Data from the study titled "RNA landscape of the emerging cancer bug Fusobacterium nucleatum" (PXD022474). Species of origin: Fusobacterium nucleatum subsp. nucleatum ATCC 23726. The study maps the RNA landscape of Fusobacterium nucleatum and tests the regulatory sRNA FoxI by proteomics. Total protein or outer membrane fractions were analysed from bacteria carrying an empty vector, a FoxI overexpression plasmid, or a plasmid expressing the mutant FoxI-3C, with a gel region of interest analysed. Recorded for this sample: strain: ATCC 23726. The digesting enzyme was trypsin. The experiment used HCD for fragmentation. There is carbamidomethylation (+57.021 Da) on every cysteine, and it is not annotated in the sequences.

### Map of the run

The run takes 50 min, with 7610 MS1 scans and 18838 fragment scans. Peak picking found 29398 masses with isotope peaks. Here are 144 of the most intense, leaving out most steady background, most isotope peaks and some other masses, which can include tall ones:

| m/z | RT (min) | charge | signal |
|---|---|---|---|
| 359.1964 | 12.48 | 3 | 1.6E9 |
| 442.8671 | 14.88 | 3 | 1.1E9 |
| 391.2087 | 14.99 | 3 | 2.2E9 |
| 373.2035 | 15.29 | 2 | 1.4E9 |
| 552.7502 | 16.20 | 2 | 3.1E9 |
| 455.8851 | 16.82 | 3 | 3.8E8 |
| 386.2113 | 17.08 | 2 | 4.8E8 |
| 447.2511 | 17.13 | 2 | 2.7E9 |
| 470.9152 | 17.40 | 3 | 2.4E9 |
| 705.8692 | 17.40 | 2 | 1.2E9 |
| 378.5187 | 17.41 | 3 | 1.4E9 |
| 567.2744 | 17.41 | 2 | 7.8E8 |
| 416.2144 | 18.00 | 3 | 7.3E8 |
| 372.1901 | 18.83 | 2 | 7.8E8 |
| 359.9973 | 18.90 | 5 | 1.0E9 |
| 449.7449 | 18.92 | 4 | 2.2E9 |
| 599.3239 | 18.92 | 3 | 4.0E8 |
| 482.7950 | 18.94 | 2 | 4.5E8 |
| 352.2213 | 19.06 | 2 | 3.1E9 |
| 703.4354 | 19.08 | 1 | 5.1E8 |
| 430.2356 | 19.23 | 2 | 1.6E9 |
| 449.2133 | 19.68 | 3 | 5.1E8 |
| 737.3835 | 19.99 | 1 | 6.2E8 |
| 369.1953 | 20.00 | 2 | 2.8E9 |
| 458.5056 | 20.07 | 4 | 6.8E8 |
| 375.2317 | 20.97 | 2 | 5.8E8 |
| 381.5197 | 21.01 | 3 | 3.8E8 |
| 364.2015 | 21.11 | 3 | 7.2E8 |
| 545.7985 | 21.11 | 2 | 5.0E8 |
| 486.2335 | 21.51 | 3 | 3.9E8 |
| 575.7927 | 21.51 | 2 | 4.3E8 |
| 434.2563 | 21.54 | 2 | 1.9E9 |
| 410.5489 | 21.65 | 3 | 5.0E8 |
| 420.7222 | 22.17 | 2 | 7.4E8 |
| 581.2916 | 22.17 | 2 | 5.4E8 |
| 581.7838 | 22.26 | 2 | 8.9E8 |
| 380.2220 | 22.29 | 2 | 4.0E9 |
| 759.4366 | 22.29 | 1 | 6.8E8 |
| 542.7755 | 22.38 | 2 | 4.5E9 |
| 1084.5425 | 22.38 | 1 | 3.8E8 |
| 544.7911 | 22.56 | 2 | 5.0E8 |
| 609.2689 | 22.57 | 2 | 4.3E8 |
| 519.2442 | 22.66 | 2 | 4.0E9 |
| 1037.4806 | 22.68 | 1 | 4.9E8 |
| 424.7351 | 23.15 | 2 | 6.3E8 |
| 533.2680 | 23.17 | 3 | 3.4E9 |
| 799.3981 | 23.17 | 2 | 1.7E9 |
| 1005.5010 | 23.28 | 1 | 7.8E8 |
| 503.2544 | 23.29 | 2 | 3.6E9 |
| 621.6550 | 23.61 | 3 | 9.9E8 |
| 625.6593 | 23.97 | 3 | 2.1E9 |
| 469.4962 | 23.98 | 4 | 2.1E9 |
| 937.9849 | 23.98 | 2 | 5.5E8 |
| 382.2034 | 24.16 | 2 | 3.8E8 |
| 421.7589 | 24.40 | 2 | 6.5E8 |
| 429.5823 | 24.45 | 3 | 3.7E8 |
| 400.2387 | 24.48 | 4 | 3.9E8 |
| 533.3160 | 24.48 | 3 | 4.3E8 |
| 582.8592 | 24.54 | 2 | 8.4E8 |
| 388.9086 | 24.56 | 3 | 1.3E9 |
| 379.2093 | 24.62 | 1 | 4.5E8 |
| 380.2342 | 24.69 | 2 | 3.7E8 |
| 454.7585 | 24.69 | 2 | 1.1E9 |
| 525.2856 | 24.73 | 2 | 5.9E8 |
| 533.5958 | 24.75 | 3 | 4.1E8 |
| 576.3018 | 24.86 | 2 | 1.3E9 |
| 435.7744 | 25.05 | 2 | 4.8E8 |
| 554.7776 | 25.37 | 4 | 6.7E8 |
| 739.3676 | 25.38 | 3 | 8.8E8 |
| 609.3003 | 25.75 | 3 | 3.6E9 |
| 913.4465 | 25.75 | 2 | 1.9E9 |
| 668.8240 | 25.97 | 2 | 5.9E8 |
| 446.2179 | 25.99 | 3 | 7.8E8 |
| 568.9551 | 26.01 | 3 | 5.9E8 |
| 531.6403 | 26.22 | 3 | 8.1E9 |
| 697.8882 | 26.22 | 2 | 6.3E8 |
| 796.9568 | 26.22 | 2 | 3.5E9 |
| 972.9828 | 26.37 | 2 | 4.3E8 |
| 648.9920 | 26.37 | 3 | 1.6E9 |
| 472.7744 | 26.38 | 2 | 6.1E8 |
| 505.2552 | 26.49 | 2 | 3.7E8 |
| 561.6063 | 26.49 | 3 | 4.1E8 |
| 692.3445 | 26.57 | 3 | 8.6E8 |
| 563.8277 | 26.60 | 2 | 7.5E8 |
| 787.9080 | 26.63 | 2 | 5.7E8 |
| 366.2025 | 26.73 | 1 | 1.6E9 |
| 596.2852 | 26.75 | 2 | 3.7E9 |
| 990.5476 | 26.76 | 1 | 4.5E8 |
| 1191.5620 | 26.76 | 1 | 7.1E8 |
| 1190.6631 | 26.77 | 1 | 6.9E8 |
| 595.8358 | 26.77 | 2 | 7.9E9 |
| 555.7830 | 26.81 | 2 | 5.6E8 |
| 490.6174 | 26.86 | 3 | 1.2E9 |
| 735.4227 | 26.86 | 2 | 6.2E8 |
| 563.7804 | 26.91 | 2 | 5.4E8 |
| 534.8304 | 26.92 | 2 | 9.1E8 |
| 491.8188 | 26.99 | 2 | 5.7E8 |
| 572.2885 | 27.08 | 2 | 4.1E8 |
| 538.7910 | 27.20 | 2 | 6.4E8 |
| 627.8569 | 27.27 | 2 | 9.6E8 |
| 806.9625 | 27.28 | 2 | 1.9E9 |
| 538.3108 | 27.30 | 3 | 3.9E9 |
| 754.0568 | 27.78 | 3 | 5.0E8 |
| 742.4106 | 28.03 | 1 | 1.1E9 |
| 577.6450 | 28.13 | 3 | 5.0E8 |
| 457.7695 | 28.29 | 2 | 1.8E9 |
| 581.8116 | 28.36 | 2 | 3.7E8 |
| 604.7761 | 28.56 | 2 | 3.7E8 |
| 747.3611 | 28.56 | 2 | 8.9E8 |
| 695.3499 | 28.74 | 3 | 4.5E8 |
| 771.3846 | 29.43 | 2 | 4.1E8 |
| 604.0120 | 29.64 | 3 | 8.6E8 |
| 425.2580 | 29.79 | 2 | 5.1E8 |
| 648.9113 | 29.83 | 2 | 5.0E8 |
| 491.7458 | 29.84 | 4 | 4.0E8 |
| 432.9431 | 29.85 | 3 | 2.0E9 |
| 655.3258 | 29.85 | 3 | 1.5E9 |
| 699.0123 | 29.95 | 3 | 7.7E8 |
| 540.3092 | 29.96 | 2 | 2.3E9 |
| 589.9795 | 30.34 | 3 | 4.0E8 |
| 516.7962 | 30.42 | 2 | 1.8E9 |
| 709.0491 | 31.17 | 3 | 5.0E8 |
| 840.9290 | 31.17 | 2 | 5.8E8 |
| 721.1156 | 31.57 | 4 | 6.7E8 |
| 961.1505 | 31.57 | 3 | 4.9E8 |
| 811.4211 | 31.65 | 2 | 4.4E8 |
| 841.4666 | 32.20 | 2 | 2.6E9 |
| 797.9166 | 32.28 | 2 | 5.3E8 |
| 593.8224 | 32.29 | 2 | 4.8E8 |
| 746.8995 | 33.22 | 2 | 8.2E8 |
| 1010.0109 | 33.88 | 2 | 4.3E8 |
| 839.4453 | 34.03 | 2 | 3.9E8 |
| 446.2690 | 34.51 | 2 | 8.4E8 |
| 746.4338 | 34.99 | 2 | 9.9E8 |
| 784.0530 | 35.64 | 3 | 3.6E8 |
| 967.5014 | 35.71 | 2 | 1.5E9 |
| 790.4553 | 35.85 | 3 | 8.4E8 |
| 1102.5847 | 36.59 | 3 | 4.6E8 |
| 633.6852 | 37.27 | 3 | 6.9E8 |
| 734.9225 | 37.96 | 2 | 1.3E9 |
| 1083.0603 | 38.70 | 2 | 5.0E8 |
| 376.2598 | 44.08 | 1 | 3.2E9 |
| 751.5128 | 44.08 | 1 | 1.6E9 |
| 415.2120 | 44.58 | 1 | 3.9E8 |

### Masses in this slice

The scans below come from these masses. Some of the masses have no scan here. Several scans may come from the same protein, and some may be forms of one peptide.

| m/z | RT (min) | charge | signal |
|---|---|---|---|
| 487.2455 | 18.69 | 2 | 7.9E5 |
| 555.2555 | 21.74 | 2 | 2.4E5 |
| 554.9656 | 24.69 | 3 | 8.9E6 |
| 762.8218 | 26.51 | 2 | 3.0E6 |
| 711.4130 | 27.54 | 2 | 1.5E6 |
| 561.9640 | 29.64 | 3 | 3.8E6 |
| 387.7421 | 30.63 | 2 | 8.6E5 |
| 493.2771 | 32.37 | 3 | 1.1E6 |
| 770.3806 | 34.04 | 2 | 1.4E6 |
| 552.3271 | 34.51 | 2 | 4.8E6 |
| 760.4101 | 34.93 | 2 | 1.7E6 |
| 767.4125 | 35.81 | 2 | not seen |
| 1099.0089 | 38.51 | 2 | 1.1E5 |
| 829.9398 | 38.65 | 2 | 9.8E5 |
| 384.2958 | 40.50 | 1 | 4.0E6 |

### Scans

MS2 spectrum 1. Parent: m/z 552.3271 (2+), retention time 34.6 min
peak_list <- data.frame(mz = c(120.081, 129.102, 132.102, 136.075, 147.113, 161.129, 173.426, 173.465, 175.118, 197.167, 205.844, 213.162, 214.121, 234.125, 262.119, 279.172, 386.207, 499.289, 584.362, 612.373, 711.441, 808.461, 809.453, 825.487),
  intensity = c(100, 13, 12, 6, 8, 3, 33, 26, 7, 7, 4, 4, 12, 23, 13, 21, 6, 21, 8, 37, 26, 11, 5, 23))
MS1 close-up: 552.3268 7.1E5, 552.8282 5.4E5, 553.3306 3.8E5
Fragment matches: imm F at 120.081, b5 at 612.373, b6 at 711.441, b7 at 825.487, int. NF-CO at 234.125, y2 at 279.172, b4 at 499.289, int. NF at 262.119, y1 at 132.102, int. VN at 214.121, b7-NH3 at 808.461, b3 at 386.207, int. LV at 213.162
Likeliest peptide: KQEILVNFL
Estimated confidence: 99%
Protein: CRISPR-associated protein Cas5 (cas5, D5RD28)

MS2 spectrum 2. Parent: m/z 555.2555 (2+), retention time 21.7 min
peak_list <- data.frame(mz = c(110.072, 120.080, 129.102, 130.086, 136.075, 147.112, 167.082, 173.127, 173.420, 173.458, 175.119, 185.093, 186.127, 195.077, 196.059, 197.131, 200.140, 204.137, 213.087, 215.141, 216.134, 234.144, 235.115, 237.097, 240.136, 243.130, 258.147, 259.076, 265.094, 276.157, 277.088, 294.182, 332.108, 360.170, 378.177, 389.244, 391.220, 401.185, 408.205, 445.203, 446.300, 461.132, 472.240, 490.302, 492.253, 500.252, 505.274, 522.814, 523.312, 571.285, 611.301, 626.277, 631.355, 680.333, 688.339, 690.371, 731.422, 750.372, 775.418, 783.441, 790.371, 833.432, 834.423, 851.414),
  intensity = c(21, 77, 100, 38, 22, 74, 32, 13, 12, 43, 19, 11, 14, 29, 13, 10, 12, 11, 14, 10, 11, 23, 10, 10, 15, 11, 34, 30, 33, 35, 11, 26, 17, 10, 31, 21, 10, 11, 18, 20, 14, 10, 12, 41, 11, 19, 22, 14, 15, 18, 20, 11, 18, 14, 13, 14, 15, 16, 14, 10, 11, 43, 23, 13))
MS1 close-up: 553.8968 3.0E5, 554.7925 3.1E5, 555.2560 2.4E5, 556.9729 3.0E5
Fragment matches: y1-H2O at 129.102, y1 at 147.112, y7 at 833.432, y1-NH3 at 130.086, y2 at 276.157, y2-H2O at 258.147, b2-H2O at 259.076, y3 at 389.244, y7-H2O^2 at 408.205, y5 at 631.355, b2-CH4SO at 213.087, b2 at 277.088, b4-H2O at 461.132
Likeliest peptide: EM(ox)SDELIEK
Estimated confidence: 99%
Protein: Heptosyltransferase (HMPREF0397_0069, D5RA34)

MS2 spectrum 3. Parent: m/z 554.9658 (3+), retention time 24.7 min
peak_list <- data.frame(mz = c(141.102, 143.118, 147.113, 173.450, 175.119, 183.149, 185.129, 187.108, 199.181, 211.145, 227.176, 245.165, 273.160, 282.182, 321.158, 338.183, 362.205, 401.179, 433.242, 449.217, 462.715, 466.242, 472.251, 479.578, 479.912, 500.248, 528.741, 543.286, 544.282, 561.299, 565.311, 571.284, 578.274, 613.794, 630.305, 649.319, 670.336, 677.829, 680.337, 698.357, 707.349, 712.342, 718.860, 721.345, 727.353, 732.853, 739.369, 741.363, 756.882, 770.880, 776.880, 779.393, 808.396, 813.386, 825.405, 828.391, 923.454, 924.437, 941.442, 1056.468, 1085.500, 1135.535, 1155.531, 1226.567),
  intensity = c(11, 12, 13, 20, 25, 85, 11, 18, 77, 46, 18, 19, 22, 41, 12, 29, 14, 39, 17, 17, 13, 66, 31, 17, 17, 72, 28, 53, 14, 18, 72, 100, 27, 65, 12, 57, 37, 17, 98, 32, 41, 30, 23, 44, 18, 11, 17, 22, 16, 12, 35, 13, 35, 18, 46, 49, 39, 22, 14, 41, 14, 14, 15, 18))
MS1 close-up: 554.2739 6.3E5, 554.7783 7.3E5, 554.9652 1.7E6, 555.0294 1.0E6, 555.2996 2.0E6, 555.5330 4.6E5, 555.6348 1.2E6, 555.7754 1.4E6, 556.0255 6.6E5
Fragment matches: y7-H2O at 680.337, a2 at 199.181, y12^2 at 613.794, y6-H2O at 543.286, int. PLA at 282.182, y10 at 1056.468, y13^2 at 670.336, y7 at 698.357, y10^2 at 528.741, y11^2 at 578.274, y14^2 at 718.860, y6 at 561.299, y12 at 1226.567, y8 at 813.386, b2 at 227.176, y14^3 isotope at 479.912, y5 at 433.242, y14^3 at 479.578, y11 at 1155.531, y4 at 362.205, y9 at 941.442, y1 at 147.113, y9-NH3^2 at 462.715
Likeliest peptide: IIPLAVDQDHQAGGTK
Estimated confidence: 99%
Protein: CRISPR-associated protein Cas5 (cas5, D5RD28)
Probably co-isolated: DREVAPAWRPNGSVDVQYR, 4+, precursor 554.53. Ions: y1 at 175.119, y2 at 338.183, b3 at 401.179, y3 at 466.242, b4 at 500.248, y4 at 565.311, b5 at 571.284, b7 at 739.369, y8 at 923.454

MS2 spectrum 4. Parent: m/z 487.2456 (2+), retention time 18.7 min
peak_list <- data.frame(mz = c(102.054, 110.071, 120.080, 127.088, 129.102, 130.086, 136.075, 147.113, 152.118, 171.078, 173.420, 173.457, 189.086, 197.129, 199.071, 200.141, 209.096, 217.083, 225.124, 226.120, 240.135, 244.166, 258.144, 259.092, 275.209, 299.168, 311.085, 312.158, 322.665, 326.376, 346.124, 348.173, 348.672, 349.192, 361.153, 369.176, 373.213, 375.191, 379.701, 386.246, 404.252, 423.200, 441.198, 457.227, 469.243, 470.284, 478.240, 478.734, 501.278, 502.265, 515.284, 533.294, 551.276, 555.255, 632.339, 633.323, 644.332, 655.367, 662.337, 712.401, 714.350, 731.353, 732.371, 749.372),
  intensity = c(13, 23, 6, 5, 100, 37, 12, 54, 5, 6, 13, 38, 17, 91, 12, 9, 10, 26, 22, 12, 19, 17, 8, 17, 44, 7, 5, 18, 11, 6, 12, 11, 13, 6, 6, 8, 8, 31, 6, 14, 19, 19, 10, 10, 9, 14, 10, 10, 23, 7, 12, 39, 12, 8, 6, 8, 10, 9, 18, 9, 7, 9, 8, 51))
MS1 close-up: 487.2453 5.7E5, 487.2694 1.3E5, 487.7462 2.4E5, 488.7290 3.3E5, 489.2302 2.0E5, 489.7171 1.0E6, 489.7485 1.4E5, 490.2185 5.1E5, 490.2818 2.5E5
Fragment matches: y1-H2O at 129.102, a2 at 197.129, y1 at 147.113, y6 at 749.372, y2 at 275.209, y4 at 533.294, y1-NH3 at 130.086, y6^2 at 375.191, int. SE at 217.083, b2 at 225.124, y3 at 404.252, b3 at 312.158, y5 at 662.337, int. EE at 259.092, int. SE-CO at 189.086, y3-H2O at 386.246, imm E at 102.054, y4-H2O at 515.284, int. SE-H2O at 199.071, int. SEE at 346.124, y5-H2O^2 at 322.665, y5-H2O at 644.332, precursor-H2O^2 at 478.240, b4 at 441.198, precursor-NH3^2 at 478.734, y6-H2O at 731.353, y4-H2O^2 at 258.144
Likeliest peptide: (pyro)-QLSEEEKK
Estimated confidence: 99%
Protein: CRISPR-associated protein Cas5 (cas5, D5RD28)

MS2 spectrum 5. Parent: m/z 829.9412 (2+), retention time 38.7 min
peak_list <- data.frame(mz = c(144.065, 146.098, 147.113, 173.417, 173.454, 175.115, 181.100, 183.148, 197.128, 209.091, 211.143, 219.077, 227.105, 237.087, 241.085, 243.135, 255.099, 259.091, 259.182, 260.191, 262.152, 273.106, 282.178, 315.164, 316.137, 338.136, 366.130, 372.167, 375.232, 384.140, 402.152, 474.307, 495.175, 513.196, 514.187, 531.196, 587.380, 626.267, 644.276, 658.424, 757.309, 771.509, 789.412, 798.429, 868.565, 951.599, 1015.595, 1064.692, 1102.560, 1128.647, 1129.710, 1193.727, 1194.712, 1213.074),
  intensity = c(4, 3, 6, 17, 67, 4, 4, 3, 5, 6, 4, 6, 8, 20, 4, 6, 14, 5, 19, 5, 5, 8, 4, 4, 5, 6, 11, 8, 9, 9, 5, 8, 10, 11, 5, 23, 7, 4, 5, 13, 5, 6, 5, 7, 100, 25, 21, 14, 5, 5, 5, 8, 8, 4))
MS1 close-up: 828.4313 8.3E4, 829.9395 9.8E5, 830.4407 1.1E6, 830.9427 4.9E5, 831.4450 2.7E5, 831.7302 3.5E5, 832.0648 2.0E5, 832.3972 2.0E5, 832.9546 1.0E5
Fragment matches: nothing assigned
Likeliest peptide: not identified

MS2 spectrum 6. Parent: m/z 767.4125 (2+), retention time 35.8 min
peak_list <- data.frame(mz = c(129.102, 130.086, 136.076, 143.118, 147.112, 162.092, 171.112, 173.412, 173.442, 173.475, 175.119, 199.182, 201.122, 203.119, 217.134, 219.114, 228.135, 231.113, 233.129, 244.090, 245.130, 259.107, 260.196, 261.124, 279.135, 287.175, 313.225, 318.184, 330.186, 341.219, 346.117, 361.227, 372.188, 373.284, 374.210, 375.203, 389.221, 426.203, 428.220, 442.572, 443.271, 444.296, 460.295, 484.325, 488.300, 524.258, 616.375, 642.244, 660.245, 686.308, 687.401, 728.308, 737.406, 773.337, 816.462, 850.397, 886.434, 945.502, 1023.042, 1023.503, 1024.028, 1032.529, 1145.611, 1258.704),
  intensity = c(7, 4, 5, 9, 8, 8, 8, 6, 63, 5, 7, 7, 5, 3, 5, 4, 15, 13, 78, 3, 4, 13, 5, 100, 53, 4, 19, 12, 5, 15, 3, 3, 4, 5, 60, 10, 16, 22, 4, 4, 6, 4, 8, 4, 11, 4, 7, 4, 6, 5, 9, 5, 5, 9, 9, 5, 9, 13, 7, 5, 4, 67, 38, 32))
Fragment matches: nothing assigned
Likeliest peptide: no peptide assigned

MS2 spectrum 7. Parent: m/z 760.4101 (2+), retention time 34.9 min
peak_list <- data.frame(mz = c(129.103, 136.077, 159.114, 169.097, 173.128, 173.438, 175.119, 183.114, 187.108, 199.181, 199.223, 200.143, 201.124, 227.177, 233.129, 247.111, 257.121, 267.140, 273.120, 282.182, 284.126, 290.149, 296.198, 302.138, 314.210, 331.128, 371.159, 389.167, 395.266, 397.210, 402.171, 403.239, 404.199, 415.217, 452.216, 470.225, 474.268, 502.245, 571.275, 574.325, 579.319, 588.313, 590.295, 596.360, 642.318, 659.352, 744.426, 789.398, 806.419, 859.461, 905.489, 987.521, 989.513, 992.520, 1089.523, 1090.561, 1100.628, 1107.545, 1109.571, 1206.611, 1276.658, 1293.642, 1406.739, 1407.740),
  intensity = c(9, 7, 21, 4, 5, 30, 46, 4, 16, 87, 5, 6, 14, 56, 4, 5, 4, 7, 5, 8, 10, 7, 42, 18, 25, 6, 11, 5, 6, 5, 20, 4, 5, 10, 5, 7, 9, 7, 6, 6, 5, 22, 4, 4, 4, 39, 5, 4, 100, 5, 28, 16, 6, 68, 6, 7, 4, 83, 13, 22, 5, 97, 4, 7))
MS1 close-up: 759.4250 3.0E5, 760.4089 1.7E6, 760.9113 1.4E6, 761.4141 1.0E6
Fragment matches: y7 at 806.419, y12 at 1293.642, a2 at 199.181, y10 at 1107.545, y9 at 992.520, b2 at 227.177, y1 at 175.119, b3-H2O at 296.198, y6 at 659.352, y8 at 905.489, b3 at 314.210, y11 at 1206.611, y5 at 588.313, int. SV-CO at 159.114, int. SVD at 302.138, int. SV at 187.108, int. LS at 201.124, int. SVD-H2O at 284.126, int. LSVD at 415.217, y4 at 474.268, y2 at 290.149, y13 isotope at 1407.740, b4-H2O at 395.266, y10-H2O at 1089.523, int. SVDS at 389.167, y2-NH3 at 273.120, int. LS-CO at 173.128, y7-NH3 at 789.398, y6-NH3 at 642.318, y13 at 1406.739, int. LS-H2O at 183.114, int. SV-H2O at 169.097
Likeliest peptide: ILSVDSVFANAIDR
Estimated confidence: 99%
Protein: Ribose-phosphate pyrophosphokinase (prs, Q8RHM2)

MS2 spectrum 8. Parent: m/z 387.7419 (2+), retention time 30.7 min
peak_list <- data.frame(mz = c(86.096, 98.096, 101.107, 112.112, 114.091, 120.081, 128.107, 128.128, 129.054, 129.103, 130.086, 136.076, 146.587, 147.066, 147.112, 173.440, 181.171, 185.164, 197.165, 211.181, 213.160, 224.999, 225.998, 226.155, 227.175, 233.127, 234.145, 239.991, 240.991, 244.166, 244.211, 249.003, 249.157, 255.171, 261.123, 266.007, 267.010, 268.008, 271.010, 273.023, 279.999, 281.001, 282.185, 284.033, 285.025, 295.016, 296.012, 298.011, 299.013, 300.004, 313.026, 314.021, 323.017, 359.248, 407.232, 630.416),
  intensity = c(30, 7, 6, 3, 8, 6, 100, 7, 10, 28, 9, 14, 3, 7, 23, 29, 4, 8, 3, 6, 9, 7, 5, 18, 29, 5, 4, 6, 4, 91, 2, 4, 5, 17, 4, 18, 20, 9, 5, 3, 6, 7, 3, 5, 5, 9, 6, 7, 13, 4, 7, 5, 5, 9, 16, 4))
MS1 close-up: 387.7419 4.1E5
Fragment matches: nothing assigned
Likeliest peptide: unassigned

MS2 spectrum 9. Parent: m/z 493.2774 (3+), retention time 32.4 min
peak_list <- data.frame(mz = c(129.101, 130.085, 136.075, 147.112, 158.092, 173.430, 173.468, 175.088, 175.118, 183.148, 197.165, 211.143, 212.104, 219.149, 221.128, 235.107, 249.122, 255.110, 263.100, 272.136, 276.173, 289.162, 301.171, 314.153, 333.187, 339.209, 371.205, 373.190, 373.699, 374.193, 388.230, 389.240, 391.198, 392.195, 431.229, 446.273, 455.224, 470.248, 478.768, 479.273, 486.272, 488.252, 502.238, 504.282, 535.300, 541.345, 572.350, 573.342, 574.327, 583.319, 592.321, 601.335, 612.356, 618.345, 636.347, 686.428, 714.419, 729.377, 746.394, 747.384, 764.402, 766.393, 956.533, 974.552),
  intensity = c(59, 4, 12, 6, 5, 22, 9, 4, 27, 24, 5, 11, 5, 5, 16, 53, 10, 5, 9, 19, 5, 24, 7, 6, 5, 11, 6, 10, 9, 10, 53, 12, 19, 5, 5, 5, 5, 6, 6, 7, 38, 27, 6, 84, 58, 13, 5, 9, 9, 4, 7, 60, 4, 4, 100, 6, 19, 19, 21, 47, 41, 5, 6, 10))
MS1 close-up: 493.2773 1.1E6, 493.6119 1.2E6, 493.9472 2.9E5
Fragment matches: y5 at 636.347, b4 at 504.282, b5 at 601.335, y4 at 535.300, a2 at 235.107, y3 at 388.230, y6-NH3 at 747.384, y6 at 764.402, b4-H2O at 486.272, y1 at 175.118, int. IP-CO at 183.148, y2 at 289.162, y6-H2O at 746.394, b3 at 391.198, y2-NH3 at 272.136, b6 at 714.419, int. TF-CO at 221.128, int. IP at 211.143, y6-NH3^2 at 374.193, int. TF at 249.122, b3-H2O at 373.190, a5 at 573.342, b2 at 263.100, y6-H2O^2 at 373.699, b5^2 at 301.171, y8-H2O^2 isotope at 479.273, a6 at 686.428, y8-H2O^2 at 478.768, y8-H2O at 956.533, y3-NH3 at 371.205, y1-NH3 at 158.092, int. FK at 276.173, b5-H2O at 583.319
Likeliest peptide: DFKIPIQTFVNR
Estimated confidence: 99%
Protein: M18 family aminopeptidase (HMPREF0397_1392, D5RDV7)

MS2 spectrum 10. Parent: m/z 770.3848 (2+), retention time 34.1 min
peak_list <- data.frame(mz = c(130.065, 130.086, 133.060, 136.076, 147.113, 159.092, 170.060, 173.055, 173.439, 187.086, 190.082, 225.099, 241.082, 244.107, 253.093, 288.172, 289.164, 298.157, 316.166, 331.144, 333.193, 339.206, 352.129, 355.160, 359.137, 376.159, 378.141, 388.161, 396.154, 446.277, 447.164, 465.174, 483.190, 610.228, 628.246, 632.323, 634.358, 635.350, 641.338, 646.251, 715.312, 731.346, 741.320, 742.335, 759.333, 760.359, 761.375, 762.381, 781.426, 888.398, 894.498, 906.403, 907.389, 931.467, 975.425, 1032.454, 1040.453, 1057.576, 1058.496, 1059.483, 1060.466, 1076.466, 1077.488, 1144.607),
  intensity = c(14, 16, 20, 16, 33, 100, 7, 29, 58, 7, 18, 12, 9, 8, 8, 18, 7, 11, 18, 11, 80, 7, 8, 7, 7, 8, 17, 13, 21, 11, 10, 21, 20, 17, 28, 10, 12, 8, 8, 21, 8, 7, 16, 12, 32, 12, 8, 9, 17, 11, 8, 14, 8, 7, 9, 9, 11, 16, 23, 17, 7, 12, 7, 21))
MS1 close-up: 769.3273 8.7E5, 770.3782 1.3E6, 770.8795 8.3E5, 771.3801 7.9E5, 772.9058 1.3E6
Fragment matches: nothing assigned
Likeliest peptide: no peptide assigned

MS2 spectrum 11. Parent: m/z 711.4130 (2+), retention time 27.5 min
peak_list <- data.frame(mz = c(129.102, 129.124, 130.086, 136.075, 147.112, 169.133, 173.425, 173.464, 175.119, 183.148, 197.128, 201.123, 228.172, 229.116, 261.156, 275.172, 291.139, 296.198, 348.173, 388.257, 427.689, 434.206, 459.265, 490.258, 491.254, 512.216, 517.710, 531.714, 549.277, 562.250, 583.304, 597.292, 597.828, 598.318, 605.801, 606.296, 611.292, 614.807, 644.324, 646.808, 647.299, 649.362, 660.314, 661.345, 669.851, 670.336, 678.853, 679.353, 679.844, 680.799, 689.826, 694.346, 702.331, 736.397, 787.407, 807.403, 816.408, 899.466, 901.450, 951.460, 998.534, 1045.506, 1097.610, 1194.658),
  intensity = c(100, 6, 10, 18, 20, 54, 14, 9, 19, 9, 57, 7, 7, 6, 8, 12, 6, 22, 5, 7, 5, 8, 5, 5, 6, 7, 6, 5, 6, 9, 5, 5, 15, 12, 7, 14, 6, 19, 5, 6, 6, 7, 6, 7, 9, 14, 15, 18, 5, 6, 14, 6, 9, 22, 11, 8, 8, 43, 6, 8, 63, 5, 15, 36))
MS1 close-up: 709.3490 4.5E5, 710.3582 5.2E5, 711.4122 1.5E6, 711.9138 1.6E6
Fragment matches: y1-H2O at 129.102, y9 at 998.534, y8 at 899.466, y11 at 1194.658, y7 at 736.397, int. VPV at 296.198, y1 at 147.112, imm Y at 136.075, y11^2 at 597.828, y10 at 1097.610, y3 at 275.172, y1-NH3 at 130.086, y6 at 649.362, b2 at 228.172, int. YSNF at 512.216, y2-NH3 at 201.123, y4 at 388.257, y9-NH3^2 at 491.254, int. PVVY at 459.265
Likeliest peptide: KVPVVYSNFIGAK
Estimated confidence: 99%
Protein: CRISPR-associated protein Cas5 (cas5, D5RD28)

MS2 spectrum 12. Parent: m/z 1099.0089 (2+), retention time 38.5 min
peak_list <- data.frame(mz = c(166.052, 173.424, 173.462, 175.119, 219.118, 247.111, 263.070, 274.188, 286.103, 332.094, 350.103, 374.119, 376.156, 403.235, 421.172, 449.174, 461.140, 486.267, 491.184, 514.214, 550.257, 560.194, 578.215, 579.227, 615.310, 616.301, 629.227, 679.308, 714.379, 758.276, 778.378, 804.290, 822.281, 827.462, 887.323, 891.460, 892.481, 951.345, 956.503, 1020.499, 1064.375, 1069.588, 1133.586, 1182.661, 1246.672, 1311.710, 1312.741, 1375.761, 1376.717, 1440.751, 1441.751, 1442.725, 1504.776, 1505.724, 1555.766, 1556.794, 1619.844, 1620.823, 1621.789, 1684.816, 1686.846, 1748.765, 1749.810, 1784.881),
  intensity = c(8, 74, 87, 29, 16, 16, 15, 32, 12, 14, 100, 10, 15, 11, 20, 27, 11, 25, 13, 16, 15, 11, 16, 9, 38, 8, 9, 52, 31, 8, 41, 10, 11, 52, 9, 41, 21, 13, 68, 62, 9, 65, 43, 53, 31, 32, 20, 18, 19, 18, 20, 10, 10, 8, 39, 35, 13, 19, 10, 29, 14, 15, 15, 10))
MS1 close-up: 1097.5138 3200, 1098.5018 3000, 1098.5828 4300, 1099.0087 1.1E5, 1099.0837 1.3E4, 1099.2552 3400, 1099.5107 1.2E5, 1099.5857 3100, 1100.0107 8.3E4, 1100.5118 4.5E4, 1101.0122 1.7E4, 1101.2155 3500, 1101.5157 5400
Fragment matches: nothing assigned
Likeliest peptide: unidentified
Several fragments fit a peptide of similar m/z: SDM(ox)VEDEELLELVEM(ox)EVR, 2+, precursor 1099.01. Ions: y1 at 175.119, y2 at 274.188, b3 at 350.103, b5 at 578.215, y5 at 679.308, y6 at 778.378, b7 at 822.281, y7 at 891.460, y8 at 1020.499, y9 at 1133.586, y10 at 1246.672

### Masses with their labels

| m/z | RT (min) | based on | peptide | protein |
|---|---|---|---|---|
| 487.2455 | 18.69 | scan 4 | (pyro)-QLSEEEKK | cas5 |
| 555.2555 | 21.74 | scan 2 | EM(ox)SDELIEK | Heptosyltransferase (D5RA34) |
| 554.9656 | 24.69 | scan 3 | IIPLAVDQDHQAGGTK | cas5 |
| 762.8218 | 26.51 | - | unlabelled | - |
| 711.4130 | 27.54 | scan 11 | KVPVVYSNFIGAK | cas5 |
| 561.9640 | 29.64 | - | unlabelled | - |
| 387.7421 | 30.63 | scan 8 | unlabelled | - |
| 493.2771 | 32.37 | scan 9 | DFKIPIQTFVNR | M18 family aminopeptidase (D5RDV7) |
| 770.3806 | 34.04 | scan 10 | unlabelled | - |
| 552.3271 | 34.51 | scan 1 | KQEILVNFL | cas5 |
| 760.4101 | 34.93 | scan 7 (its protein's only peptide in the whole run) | ILSVDSVFANAIDR | prs (rests on one peptide) |
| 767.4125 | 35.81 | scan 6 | unlabelled | - |
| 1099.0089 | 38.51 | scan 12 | unlabelled | - |
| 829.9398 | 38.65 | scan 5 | unlabelled | - |
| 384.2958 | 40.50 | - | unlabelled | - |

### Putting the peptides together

- Scans 1, 3, 4 and 11: 4 peptides of CRISPR-associated protein Cas5 (cas5, D5RD28). These scans cover residues 175-182, 294-309, 327-339 and 358-366 of its 366 residues.